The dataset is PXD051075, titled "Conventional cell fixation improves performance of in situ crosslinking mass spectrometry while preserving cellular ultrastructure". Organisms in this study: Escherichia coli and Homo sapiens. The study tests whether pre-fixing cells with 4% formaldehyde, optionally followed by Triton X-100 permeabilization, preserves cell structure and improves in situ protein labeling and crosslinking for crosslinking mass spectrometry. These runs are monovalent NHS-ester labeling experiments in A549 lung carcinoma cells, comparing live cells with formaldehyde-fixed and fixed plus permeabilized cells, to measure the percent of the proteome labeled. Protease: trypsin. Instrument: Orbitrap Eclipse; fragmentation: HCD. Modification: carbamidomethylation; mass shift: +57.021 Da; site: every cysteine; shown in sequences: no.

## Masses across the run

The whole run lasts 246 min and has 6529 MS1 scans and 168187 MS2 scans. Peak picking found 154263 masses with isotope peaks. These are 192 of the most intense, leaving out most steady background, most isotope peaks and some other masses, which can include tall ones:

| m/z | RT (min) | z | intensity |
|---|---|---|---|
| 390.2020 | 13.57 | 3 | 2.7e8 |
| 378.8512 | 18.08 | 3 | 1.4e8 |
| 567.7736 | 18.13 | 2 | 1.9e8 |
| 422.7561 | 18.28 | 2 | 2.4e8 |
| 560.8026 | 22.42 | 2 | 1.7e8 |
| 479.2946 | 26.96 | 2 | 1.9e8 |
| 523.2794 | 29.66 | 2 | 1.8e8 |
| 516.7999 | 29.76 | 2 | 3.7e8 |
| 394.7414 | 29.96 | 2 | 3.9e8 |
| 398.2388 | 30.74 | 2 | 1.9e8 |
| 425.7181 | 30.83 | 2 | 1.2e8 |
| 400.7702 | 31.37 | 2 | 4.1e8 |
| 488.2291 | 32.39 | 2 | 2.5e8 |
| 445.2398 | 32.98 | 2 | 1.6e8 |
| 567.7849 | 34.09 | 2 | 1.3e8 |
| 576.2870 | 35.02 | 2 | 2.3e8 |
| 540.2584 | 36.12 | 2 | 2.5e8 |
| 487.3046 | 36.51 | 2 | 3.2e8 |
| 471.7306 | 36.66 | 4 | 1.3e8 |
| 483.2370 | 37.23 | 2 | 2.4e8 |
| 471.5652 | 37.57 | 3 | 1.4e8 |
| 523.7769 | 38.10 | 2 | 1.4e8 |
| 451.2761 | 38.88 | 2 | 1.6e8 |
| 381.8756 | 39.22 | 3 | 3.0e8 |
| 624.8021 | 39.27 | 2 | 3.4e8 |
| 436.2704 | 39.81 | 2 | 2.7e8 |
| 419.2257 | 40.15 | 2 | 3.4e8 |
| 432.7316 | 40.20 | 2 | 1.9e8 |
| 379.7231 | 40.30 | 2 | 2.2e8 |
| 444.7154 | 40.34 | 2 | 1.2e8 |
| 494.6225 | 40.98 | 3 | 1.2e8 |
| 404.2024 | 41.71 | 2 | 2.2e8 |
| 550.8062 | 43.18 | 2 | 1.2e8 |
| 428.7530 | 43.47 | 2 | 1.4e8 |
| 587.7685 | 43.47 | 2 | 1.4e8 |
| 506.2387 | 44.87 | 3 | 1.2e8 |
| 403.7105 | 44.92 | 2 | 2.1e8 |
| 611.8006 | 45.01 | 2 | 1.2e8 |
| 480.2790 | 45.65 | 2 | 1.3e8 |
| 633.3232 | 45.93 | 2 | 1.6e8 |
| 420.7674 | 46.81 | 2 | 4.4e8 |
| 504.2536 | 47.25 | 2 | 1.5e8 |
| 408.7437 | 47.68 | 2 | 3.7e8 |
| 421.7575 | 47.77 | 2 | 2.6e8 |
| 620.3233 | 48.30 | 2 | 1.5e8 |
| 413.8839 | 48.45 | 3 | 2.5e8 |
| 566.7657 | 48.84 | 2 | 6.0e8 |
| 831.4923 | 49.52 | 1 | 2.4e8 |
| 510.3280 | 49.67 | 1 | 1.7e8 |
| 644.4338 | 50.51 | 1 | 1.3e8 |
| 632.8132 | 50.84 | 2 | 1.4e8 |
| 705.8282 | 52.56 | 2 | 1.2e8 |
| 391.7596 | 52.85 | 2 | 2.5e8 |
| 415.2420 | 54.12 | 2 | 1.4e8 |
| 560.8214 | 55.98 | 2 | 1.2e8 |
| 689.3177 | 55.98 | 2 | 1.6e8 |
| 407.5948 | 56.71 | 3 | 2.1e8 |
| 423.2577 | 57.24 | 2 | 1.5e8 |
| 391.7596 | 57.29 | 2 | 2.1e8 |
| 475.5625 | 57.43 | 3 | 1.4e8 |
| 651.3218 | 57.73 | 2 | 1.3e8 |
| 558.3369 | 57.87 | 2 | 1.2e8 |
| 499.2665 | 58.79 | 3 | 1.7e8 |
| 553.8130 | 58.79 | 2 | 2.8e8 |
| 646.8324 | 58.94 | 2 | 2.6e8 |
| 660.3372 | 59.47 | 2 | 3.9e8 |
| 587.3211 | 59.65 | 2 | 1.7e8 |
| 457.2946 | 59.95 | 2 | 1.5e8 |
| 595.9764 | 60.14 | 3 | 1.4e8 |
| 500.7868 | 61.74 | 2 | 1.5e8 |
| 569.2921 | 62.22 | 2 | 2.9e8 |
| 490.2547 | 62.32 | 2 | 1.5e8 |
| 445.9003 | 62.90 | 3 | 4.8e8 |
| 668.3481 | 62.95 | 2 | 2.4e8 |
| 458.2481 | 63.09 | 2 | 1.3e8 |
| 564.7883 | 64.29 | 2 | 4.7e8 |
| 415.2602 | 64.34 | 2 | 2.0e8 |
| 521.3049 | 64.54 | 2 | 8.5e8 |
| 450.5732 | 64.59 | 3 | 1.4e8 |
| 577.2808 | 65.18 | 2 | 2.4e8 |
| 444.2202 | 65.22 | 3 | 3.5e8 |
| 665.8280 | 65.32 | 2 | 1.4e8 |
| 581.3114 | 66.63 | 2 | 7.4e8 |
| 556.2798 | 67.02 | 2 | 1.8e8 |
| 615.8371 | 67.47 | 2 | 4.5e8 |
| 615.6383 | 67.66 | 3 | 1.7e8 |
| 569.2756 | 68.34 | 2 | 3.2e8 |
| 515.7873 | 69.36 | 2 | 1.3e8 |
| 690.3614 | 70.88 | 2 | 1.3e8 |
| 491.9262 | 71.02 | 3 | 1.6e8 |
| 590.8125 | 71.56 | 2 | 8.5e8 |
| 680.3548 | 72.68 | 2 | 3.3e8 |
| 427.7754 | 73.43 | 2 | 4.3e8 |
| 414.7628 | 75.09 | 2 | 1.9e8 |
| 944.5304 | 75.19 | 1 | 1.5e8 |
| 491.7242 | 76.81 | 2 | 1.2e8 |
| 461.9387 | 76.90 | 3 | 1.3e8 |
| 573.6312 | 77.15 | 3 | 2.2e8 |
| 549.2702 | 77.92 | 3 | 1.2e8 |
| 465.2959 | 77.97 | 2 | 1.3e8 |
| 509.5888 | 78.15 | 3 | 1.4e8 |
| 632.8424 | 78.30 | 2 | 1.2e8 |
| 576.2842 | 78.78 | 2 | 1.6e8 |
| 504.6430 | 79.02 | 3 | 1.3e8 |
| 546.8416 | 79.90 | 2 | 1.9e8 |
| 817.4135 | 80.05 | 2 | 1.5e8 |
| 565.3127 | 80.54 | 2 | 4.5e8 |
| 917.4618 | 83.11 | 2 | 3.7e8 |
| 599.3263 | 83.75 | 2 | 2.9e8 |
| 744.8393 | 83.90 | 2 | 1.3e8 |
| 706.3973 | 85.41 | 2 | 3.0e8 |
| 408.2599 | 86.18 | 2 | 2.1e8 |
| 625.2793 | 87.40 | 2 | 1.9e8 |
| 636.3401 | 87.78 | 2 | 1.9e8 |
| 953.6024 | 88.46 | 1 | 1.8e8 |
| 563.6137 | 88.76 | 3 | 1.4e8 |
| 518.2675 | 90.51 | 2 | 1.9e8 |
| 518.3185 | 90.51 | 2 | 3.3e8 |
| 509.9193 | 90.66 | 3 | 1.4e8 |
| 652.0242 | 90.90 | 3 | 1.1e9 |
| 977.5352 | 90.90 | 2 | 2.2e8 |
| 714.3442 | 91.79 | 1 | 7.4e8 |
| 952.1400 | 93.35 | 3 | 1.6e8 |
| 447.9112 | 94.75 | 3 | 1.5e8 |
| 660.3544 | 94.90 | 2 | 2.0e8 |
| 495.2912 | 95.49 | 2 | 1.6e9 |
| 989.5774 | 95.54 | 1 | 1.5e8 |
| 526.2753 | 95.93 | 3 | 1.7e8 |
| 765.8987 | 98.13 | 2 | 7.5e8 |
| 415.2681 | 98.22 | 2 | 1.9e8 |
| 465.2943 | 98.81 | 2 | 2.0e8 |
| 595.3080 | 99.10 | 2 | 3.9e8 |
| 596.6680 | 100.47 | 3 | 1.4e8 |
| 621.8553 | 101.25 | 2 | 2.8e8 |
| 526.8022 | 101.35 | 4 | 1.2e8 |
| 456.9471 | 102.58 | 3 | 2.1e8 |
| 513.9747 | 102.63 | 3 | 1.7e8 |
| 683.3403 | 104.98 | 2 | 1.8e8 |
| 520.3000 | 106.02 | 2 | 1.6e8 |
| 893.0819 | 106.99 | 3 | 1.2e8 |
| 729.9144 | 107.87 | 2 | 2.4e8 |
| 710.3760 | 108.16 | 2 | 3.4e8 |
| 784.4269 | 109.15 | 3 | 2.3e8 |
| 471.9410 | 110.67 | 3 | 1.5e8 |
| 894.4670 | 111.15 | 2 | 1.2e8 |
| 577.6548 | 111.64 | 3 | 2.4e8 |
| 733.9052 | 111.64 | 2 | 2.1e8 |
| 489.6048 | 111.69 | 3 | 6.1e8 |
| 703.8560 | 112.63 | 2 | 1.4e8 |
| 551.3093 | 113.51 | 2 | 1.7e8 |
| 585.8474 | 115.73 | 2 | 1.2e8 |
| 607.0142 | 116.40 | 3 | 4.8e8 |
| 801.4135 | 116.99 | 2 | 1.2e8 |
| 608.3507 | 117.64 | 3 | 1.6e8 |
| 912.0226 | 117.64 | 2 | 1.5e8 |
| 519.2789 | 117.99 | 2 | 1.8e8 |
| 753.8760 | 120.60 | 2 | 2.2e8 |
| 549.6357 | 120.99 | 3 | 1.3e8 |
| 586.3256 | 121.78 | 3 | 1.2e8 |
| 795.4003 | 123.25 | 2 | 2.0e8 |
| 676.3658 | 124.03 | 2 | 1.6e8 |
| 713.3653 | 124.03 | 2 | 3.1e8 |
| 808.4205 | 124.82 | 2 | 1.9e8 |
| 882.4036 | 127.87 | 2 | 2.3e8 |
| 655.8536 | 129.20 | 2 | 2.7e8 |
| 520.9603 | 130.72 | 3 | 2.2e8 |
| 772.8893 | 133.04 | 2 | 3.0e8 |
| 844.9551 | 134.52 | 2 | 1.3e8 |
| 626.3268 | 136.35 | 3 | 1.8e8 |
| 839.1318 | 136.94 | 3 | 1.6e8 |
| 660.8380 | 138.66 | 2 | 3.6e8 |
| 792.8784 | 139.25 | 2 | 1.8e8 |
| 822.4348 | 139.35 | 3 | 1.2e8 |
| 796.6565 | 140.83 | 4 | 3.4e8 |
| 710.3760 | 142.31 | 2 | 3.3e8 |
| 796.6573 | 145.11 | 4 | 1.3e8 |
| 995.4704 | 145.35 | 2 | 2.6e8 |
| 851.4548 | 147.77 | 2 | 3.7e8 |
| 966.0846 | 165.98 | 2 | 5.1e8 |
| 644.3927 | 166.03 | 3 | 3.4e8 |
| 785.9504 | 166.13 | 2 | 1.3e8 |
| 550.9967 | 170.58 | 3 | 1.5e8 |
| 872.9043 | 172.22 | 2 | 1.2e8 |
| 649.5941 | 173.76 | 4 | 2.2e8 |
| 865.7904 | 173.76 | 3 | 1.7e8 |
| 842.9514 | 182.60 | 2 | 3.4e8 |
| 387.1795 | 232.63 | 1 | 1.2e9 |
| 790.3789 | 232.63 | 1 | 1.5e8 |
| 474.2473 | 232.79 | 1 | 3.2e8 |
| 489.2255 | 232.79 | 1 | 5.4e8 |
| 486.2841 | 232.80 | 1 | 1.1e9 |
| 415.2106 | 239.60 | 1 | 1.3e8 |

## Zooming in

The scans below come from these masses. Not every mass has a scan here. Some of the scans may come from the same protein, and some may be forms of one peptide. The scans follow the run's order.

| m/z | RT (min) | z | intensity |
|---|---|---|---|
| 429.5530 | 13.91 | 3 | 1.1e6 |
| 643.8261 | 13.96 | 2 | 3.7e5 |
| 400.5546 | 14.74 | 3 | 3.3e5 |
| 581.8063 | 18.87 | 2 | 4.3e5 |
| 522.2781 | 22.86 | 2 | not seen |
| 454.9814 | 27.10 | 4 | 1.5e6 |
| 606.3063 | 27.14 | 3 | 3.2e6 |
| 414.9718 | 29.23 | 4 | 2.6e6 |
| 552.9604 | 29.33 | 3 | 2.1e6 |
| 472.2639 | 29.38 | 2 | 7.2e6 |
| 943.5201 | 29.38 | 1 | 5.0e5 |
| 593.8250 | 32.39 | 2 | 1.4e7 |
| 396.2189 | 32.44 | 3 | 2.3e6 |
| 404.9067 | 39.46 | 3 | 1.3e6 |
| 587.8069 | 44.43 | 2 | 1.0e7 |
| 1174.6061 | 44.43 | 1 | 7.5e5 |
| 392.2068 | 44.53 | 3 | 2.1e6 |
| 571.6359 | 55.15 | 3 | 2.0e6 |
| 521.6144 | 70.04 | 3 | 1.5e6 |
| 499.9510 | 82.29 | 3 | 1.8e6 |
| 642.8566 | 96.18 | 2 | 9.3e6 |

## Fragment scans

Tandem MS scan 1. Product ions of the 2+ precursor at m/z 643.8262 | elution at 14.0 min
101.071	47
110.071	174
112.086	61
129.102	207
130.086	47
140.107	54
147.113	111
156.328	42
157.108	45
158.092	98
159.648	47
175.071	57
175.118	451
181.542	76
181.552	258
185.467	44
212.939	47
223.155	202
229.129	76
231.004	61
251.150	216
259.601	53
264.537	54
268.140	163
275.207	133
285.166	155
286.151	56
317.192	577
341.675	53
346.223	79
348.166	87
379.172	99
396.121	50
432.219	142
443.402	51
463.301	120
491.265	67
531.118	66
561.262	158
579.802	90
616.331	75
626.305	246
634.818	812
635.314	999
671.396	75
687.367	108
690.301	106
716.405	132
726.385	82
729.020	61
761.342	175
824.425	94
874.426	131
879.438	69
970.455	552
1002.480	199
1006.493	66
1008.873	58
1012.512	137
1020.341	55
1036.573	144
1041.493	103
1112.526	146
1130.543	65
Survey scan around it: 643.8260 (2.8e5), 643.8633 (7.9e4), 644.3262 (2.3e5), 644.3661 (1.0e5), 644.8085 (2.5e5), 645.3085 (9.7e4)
Fragment assignments: 175.118: y1, 317.192: y3, 432.219: y4, 561.262: y5, 690.301: y6, 761.342: y7, 874.426: y8, 1002.480: y9, 285.166: b2, 726.385: b6, 970.455: b8, 1041.493: b9, 1112.526: b10, 157.108: y1-H2O, 158.092: y1-NH3, 229.129: y2-NH3, 268.140: b2-NH3, 101.071: a1, 634.818: precursor-H2O++, 635.314: precursor-NH3++, 112.086: immonium R-NH3
Likeliest peptide: QRQLAEEDAAR
Assignment confidence: 99%
Could also be: none in contention

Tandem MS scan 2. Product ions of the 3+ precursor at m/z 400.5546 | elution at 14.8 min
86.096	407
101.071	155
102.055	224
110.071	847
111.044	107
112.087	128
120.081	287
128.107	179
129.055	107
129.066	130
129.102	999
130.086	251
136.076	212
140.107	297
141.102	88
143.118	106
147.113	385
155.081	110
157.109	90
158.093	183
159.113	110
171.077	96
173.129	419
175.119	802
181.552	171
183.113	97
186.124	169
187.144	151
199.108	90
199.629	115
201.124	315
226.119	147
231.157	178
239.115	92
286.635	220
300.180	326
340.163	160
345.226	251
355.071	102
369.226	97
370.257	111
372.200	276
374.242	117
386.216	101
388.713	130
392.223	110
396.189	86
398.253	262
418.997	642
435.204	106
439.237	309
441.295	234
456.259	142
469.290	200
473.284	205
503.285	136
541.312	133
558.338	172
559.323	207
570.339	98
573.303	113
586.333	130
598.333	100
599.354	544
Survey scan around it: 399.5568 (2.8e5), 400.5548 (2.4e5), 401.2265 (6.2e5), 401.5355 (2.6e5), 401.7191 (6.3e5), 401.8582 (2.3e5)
Fragment assignments: 175.119: y1, 345.226: y3, 473.284: y4, 398.253: b3, 199.629: b3++, 469.290: b4, 598.333: b5, 157.109: y1-H2O, 158.093: y1-NH3, 456.259: y4-NH3, 370.257: a3, 441.295: a4, 570.339: a5, 101.071: immonium Q, 102.055: immonium E, 112.087: immonium R-NH3
Likeliest peptide: RGK(+56.03)AEEQAVR
Assignment confidence: 90%
Could also be: none in contention

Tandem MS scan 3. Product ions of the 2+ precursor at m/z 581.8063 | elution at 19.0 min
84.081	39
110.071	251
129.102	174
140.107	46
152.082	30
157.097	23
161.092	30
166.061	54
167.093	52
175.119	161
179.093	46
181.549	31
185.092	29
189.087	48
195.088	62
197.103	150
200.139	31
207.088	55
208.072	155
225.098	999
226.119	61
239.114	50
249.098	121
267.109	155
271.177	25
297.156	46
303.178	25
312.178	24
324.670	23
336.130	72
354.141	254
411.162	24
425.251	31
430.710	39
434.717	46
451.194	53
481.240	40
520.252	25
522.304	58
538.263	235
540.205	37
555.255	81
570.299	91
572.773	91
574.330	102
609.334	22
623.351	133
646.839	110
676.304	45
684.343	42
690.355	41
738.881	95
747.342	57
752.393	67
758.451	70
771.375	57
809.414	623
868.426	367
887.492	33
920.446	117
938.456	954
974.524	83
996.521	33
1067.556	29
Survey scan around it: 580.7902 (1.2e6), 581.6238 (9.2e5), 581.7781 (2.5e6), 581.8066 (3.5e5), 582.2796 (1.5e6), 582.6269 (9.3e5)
Fragment assignments: 175.119: y1, 303.178: y2, 574.330: y4, 758.451: y5, 887.492: y6, 974.524: y7, 189.087: b2, 161.092: a2
Likeliest peptide: STSEK(+56.03)SK(+56.03)QR
Assignment confidence: 40%
Could also be: none of these (60%)

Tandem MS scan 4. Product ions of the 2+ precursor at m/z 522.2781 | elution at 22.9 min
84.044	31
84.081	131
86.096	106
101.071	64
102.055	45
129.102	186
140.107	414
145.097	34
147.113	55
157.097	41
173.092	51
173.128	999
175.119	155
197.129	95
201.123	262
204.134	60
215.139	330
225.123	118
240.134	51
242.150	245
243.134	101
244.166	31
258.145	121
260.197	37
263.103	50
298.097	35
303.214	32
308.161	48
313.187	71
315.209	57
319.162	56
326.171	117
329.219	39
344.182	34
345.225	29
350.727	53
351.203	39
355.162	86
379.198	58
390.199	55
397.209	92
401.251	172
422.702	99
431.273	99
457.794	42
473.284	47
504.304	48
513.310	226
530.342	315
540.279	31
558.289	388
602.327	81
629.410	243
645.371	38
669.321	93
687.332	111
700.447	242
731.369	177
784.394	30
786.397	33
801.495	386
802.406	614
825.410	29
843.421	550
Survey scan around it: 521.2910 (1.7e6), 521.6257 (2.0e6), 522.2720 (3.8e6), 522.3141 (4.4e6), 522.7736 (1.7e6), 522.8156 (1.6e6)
Against scan 2, the neutral mass is about 156.10 Da lighter. Recurring here: scan 2's y1, y3 and y4. Moved by the same mass: that scan's b3 to 242.150 (b2 here), b4 to 313.187 (b3 here).
Fragment assignments: 175.119: y1, 345.225: y3, 473.284: y4, 602.327: y5, 731.369: y6, 802.406: y7, 242.150: b2, 313.187: b3, 784.394: y7-H2O, 225.123: b2-NH3, 84.044: immonium E-H2O, 101.071: immonium Q, 102.055: immonium E
Likeliest peptide: GK(+56.03)AEEQAVR
Assignment confidence: 85%
Could also be: none of these (15%)

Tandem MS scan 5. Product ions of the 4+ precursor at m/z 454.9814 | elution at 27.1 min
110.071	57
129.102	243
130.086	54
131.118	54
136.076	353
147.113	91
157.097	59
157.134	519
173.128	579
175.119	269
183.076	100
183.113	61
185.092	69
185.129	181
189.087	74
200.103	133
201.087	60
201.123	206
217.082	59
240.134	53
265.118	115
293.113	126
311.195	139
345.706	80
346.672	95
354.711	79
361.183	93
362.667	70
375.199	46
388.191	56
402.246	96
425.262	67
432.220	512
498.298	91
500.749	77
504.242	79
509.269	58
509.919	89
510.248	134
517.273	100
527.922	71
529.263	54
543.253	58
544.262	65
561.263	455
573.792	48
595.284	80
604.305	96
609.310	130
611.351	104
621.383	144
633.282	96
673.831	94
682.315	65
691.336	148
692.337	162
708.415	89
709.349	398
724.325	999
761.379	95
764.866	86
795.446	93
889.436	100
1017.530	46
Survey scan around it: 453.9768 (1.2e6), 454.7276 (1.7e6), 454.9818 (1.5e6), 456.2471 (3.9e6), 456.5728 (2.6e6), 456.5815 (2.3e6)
Fragment assignments: 175.119: y1, 375.199: y3, 504.242: y4, 633.282: y5, 761.379: y6, 889.436: y7, 1017.530: y8, 509.269: y8++, 573.792: y9++, 609.310: y10++, 673.831: y11++, 709.349: y12++, 201.123: b2, 764.866: y13-NH3++, 183.113: b2-H2O, 173.128: a2
Likeliest peptide: SLAQAEAEKQKEEAER
Assignment confidence: 99%
Could also be: none in contention
Further peaks fit a co-eluting peptide: ALYEAGER (2+, m/z 454.73): 185.129: b2, 361.183: y3, 432.220: y4, 561.263: y5, 724.325: y6

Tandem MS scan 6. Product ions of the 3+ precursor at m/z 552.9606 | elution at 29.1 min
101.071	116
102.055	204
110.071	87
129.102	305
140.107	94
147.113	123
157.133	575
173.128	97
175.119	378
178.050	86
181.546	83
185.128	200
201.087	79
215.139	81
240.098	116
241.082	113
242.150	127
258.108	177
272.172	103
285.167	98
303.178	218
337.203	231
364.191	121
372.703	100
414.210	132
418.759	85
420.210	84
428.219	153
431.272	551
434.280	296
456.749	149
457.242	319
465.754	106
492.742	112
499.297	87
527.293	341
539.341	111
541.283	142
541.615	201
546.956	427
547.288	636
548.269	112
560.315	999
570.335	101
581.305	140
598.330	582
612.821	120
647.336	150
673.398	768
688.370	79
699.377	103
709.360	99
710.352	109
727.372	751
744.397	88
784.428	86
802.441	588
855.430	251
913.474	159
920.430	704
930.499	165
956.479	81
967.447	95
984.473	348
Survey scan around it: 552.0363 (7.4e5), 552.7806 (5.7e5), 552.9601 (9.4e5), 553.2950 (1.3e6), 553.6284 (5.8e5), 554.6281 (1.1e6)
Fragment assignments: 175.119: y1, 303.178: y2, 431.272: y3, 560.315: y4, 673.398: y5, 337.203: y5++, 802.441: y6, 930.499: y7, 465.754: y7++, 285.167: b2, 414.210: b3, 527.293: b4, 598.330: b5, 727.372: b6, 364.191: b6++, 855.430: b7, 428.219: b7++, 984.473: b8, 492.742: b8++, 784.428: y6-H2O, 913.474: y7-NH3, 456.749: y7-H2O++, 457.242: y7-NH3++, 581.305: b5-NH3, 709.360: b6-H2O, 710.352: b6-NH3, 967.447: b8-NH3, 101.071: a1, 499.297: a4, 570.335: a5, 699.377: a6, 956.479: a8, 546.956: precursor-H2O+++, 547.288: precursor-NH3+++, 157.133: int. LA-CO, 185.128: int. LA, 201.087: int. AE, 240.098: int. EQ-H2O, 258.108: int. EQ, 102.055: immonium E
Likeliest peptide: QRELAEQELEKQR
Assignment confidence: 99%
Could also be: none in contention

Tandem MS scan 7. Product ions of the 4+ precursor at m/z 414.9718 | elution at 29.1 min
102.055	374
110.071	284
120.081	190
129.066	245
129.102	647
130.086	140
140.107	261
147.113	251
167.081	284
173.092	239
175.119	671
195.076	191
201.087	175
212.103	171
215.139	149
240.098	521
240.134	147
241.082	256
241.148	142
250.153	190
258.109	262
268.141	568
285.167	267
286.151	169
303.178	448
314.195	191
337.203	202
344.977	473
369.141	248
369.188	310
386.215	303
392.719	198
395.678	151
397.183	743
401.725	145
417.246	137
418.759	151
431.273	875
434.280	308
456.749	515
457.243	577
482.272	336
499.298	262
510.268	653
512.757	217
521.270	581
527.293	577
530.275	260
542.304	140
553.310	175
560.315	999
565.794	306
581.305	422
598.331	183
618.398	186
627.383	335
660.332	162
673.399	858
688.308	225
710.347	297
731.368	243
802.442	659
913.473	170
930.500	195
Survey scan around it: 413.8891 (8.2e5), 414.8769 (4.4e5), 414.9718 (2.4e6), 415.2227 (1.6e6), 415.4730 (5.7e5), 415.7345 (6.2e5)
Same neutral mass as scan 6, at another charge and at about the same time. The peaks in common include scan 6's y1, y2, y3, y4, y5, y5++, y6 and y7.
Fragment assignments: 175.119: y1, 303.178: y2, 431.273: y3, 560.315: y4, 673.399: y5, 337.203: y5++, 802.442: y6, 401.725: y6++, 930.500: y7, 530.275: y8++, 565.794: y9++, 285.167: b2, 527.293: b4, 598.331: b5, 286.151: y2-NH3, 542.304: y4-H2O, 392.719: y6-H2O++, 913.473: y7-NH3, 456.749: y7-H2O++, 457.243: y7-NH3++, 521.270: y8-H2O++, 268.141: b2-NH3, 397.183: b3-NH3, 581.305: b5-NH3, 710.347: b6-NH3, 386.215: a3, 499.298: a4, 173.092: int. AE-CO, 201.087: int. AE, 240.098: int. EQ-H2O, 258.109: int. EQ, 102.055: immonium E
Likeliest peptide: QRELAEQELEKQR
Assignment confidence: 99%
Could also be: none in contention

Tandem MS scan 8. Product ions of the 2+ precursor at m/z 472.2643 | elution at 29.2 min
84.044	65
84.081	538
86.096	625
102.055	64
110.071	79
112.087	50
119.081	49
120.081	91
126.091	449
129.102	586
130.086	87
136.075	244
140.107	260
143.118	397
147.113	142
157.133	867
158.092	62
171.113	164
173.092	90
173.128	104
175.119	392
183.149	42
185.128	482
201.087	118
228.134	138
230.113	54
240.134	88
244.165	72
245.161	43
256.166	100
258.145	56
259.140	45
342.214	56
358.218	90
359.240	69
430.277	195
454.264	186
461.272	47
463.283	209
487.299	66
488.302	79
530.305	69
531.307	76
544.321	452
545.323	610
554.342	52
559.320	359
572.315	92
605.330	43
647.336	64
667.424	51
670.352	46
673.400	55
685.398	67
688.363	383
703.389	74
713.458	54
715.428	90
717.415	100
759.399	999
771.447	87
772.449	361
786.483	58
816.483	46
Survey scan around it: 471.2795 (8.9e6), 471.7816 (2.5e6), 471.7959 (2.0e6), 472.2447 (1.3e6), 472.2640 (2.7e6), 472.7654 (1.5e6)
Fragment assignments: 175.119: y1, 359.240: y2, 430.277: y3, 559.320: y4, 688.363: y5, 759.399: y6, 185.128: b2, 256.166: b3, 158.092: y1-NH3, 342.214: y2-NH3, 670.352: y5-H2O, 157.133: a2, 84.044: immonium E-H2O, 86.096: immonium L/I, 102.055: immonium E, 112.087: immonium R-NH3
Likeliest peptide: ALAEEAK(+56.03)R
Assignment confidence: 90%
Could also be: none in contention

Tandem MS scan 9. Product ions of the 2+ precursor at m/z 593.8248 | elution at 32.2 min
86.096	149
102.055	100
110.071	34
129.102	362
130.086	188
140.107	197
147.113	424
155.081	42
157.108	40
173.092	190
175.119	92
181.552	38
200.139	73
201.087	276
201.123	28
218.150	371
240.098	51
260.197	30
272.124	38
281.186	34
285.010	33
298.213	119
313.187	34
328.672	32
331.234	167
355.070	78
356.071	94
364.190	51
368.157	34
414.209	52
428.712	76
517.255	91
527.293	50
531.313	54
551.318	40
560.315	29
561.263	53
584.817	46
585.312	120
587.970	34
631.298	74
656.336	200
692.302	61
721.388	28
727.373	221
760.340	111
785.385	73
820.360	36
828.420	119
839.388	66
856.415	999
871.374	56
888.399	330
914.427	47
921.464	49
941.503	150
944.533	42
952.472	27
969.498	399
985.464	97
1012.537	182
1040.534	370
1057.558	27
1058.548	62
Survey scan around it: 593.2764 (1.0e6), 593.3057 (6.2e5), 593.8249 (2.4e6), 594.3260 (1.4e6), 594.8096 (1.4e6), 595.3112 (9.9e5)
Fragment assignments: 147.113: y1, 218.150: y2, 331.234: y3, 531.313: y5, 414.209: b3, 527.293: b4, 656.336: b5, 328.672: b5++, 727.373: b6, 364.190: b6++, 856.415: b7, 428.712: b7++, 969.498: b8, 1040.534: b9, 129.102: y1-H2O, 130.086: y1-NH3, 200.139: y2-H2O, 201.123: y2-NH3, 1012.537: y9-H2O, 839.388: b7-NH3, 952.472: b8-NH3, 828.420: a7, 941.503: a8, 584.817: precursor-H2O++, 585.312: precursor-NH3++, 86.096: immonium L/I, 102.055: immonium E
Likeliest peptide: RQELEAELAK
Assignment confidence: 99%
Could also be: none in contention
Further peaks fit a co-eluting peptide: AEAESM(+15.99)YQIK (2+, m/z 593.28): 201.087: b2, 260.197: y2, 272.124: b3, 551.318: y4, 785.385: y6, 914.427: y7, 985.464: y8

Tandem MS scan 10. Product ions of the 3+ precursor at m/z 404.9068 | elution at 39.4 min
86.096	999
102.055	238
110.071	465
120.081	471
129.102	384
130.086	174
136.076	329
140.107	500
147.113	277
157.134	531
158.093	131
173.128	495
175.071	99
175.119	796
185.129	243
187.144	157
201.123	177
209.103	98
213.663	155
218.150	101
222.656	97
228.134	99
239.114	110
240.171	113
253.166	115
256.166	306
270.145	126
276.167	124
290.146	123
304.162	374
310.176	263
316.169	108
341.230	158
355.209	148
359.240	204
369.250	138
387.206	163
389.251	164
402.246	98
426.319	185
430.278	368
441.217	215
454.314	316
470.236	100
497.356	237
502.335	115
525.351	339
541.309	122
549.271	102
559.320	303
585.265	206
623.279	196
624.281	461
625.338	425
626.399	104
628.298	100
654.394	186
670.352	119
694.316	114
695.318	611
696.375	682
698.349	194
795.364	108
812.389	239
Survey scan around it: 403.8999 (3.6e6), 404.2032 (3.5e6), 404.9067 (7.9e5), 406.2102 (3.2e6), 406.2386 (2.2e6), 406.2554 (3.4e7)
Against scan 8, this peptide measures about 269.18 Da heavier. Shared peaks include that scan's y1, y2, y3 and y4. Shifted by that mass: that scan's b2 to 454.314 (b4 here), b3 to 525.351 (b5 here).
Fragment assignments: 175.119: y1, 359.240: y2, 430.278: y3, 559.320: y4, 341.230: b3, 454.314: b4, 525.351: b5, 654.394: b6, 158.093: y1-NH3, 541.309: y4-H2O, 670.352: y5-H2O, 253.166: b2-NH3, 426.319: a4, 497.356: a5, 626.399: a6, 256.166: int. ALA, 86.096: immonium L/I, 102.055: immonium E
Likeliest peptide: LRALAEEAK(+56.03)R
Assignment confidence: 90%
Could also be: none in contention

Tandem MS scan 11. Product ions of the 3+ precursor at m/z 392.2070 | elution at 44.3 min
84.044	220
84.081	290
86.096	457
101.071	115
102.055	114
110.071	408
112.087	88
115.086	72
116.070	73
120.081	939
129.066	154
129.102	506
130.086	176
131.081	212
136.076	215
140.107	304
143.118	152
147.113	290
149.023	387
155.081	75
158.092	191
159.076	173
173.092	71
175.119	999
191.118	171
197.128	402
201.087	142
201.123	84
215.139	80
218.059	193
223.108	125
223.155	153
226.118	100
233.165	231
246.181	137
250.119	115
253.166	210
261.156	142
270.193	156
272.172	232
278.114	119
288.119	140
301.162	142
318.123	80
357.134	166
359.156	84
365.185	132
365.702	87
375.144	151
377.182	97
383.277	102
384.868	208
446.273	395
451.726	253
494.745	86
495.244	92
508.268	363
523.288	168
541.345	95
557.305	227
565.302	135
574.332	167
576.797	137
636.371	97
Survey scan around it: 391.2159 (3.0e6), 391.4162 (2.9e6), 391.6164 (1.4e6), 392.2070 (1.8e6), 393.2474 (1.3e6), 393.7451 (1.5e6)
Fragment assignments: 175.119: y1, 446.273: y3, 574.332: y4, 159.076: b2, 288.119: b3, 359.156: b4, 158.092: y1-NH3, 557.305: y4-NH3, 131.081: a2, 84.044: immonium E-H2O, 86.096: immonium L/I, 101.071: immonium Q, 102.055: immonium E, 112.087: immonium R-NH3
Likeliest peptide: SAEAELQSK(+56.03)R
Assignment confidence: 90%
Could also be: none in contention

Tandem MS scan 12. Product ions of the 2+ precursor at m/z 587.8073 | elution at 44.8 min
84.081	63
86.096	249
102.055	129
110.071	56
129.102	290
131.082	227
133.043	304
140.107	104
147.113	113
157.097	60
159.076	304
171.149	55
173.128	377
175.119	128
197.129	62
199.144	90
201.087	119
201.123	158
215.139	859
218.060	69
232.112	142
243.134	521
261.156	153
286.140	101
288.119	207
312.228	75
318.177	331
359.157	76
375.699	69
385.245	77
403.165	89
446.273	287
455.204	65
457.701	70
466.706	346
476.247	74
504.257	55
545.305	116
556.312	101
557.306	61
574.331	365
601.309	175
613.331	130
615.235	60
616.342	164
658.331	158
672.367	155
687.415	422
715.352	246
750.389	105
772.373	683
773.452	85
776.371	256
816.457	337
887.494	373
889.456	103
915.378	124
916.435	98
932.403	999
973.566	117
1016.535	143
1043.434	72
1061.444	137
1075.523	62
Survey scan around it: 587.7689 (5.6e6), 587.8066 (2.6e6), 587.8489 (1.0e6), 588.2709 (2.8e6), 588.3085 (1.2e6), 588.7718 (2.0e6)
Same neutral mass as scan 11, in a different charge state and at about the same time. Recurring here: scan 11's b2, b3, b4, y1, y3 and y4.
Fragment assignments: 175.119: y1, 446.273: y3, 574.331: y4, 687.415: y5, 816.457: y6, 887.494: y7, 1016.535: y8, 159.076: b2, 288.119: b3, 359.157: b4, 557.306: y4-NH3, 131.082: a2, 86.096: immonium L/I, 102.055: immonium E
Likeliest peptide: SAEAELQSK(+56.03)R
Assignment confidence: 90%
Could also be: none in contention

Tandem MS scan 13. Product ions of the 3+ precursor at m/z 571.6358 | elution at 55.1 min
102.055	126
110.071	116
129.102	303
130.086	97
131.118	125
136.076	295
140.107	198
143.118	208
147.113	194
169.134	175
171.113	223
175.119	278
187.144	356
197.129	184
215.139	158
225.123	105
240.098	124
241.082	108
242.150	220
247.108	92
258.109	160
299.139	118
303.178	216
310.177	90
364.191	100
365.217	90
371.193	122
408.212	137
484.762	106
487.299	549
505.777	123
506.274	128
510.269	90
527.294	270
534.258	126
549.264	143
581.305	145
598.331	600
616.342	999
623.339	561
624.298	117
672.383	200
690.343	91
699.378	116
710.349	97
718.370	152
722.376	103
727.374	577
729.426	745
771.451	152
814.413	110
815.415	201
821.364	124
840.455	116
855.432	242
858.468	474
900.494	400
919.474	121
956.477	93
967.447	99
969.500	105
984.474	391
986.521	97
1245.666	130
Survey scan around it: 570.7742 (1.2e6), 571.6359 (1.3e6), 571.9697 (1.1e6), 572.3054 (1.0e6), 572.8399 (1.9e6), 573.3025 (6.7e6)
Relative to scan 6, the neutral mass is about 56.03 Da heavier. Shared peaks include that scan's b4, b5, b6, b6++, b7, b8, y1 and y2. Shifted by that mass, divided by the ion's charge: that scan's y3 to 487.299, y4 to 616.342, y5 to 729.426, y5++ to 365.217, y6 to 858.468.
Fragment assignments: 175.119: y1, 303.178: y2, 487.299: y3, 616.342: y4, 729.426: y5, 365.217: y5++, 858.468: y6, 986.521: y7, 527.294: b4, 598.331: b5, 727.374: b6, 364.191: b6++, 855.432: b7, 984.474: b8, 840.455: y6-H2O, 969.500: y7-NH3, 484.762: y7-H2O++, 510.269: b4-NH3, 581.305: b5-NH3, 710.349: b6-NH3, 967.447: b8-NH3, 699.378: a6, 956.477: a8, 240.098: int. EQ-H2O, 258.109: int. EQ, 371.193: int. QEL, 102.055: immonium E
Likeliest peptide: QRELAEQELEK(+56.03)QR
Assignment confidence: 85%
Could also be: none of these (15%)

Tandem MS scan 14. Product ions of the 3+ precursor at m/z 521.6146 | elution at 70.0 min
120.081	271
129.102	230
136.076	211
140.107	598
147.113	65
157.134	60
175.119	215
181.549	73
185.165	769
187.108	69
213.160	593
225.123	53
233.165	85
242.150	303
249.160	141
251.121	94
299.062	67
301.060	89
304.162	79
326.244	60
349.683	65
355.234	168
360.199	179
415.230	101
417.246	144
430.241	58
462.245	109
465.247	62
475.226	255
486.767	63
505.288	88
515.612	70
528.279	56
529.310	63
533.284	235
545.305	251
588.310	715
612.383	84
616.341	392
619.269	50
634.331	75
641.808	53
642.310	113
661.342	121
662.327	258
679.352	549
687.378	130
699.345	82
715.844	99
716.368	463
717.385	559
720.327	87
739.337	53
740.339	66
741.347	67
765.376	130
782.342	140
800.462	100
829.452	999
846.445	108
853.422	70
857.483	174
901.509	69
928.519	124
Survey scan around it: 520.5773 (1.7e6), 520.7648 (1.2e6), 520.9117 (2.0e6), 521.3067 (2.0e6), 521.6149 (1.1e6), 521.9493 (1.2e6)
Fragment assignments: 175.119: y1, 304.162: y2, 417.246: y3, 545.305: y4, 616.341: y5, 717.385: y6, 901.509: y7, 462.245: b4, 533.284: b5, 662.327: b6, 846.445: b7, 528.279: y4-NH3, 465.247: b8-H2O++, 505.288: a5, 634.331: a6, 515.612: precursor-H2O+++, 120.081: immonium F
Likeliest peptide: RASFAEK(+56.03)TAQLER
Assignment confidence: 90%
Could also be: none in contention

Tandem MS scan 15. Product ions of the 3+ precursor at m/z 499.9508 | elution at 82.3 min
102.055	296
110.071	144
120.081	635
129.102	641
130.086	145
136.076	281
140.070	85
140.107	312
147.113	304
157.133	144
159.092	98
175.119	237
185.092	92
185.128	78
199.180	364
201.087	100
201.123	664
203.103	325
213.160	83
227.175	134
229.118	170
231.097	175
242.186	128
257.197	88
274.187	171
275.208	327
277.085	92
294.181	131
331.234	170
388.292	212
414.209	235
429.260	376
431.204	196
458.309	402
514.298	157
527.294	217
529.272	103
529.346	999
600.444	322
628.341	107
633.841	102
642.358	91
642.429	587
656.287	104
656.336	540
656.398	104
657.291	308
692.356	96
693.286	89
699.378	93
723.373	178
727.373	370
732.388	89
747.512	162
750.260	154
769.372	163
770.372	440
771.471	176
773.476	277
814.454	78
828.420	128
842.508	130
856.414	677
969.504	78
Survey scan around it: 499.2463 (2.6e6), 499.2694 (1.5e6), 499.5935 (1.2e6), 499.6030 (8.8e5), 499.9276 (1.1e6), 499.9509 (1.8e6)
Compared with scan 9, the neutral mass is about 311.20 Da heavier. Recurring here: that scan's b3, b4, b5, b6, b7 and b8. Moved by the same mass: that scan's y1 to 458.309 (y3 here), y2 to 529.346 (y4 here), y3 to 642.429 (y5 here), y5 to 842.508 (y7 here).
Fragment assignments: 175.119: y1, 274.187: y2, 458.309: y3, 529.346: y4, 642.429: y5, 771.471: y6, 842.508: y7, 414.209: b3, 527.294: b4, 656.336: b5, 727.373: b6, 856.414: b7, 969.504: b8, 628.341: a5, 699.378: a6, 828.420: a7, 102.055: immonium E
Likeliest peptide: RQELEAELAK(+56.03)VR
Assignment confidence: 90%
Could also be: none in contention

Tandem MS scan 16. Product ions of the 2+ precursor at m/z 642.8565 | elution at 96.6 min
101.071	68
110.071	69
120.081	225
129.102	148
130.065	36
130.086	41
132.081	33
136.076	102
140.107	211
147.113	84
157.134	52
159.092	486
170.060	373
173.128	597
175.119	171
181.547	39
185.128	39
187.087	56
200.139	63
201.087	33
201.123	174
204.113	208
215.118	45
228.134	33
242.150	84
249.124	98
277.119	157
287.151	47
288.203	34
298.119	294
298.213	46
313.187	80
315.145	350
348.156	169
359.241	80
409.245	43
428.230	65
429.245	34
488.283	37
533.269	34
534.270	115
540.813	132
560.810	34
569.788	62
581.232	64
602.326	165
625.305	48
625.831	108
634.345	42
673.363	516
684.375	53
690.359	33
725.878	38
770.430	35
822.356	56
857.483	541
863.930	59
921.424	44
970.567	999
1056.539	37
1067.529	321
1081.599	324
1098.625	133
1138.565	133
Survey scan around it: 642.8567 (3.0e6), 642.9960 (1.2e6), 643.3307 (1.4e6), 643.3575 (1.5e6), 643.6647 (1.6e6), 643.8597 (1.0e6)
Fragment assignments: 175.119: y1, 288.203: y2, 359.241: y3, 488.283: y4, 602.326: y5, 673.363: y6, 857.483: y7, 429.245: y7++, 970.567: y8, 1098.625: y9, 315.145: b2, 428.230: b3, 1081.599: y9-NH3, 540.813: y9-H2O++, 298.119: b2-NH3, 287.151: a2, 634.345: precursor-NH3++, 157.134: int. AL-CO, 185.128: int. AL, 201.087: int. EA, 242.150: int. QL, 298.213: int. LK(+56.03), 101.071: immonium Q, 159.092: immonium W
Likeliest peptide: WQLK(+56.03)ANEALR
Assignment confidence: 90%
Could also be: none in contention

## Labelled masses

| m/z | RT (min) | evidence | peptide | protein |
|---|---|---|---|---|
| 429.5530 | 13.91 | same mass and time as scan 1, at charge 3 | QRQLAEEDAAR | PLEC |
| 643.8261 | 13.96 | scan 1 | QRQLAEEDAAR | PLEC |
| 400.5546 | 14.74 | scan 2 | RGK(+56.03)AEEQAVR | PLEC |
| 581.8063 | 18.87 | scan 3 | STSEK(+56.03)SK(+56.03)QR (only a guess) | PLEC, if the peptide is right |
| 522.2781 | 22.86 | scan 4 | GK(+56.03)AEEQAVR | PLEC |
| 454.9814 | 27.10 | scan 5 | SLAQAEAEKQKEEAER | PLEC |
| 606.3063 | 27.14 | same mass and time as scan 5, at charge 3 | SLAQAEAEKQKEEAER | PLEC |
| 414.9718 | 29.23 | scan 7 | QRELAEQELEKQR | PLEC |
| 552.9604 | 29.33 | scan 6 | QRELAEQELEKQR | PLEC |
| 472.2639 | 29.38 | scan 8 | ALAEEAK(+56.03)R | PLEC |
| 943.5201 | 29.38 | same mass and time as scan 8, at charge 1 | ALAEEAK(+56.03)R | PLEC |
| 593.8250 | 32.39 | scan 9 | RQELEAELAK | PLEC |
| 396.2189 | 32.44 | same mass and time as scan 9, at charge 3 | RQELEAELAK | PLEC |
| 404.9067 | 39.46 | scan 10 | LRALAEEAK(+56.03)R | PLEC |
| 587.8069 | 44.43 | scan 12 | SAEAELQSK(+56.03)R | PLEC |
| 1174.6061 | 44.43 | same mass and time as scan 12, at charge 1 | SAEAELQSK(+56.03)R | PLEC |
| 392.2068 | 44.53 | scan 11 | SAEAELQSK(+56.03)R | PLEC |
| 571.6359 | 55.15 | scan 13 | QRELAEQELEK(+56.03)QR | PLEC |
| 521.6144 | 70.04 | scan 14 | RASFAEK(+56.03)TAQLER | PLEC |
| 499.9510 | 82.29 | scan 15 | RQELEAELAK(+56.03)VR | PLEC |
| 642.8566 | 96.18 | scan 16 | WQLK(+56.03)ANEALR | PLEC |

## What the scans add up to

- Scans 1, 2, 4, 5, 6, 7, 8, 9, 10, 11, 12, 13, 14, 15 and 16: 12 peptides of Plectin (PLEC, Q15149). These scans cover residues 1710-1731, 1771-1780, 1793-1808, 1813-1835, 1887-1898 and 1943-1963 of its 4684 residues. Scan 3 may belong here too.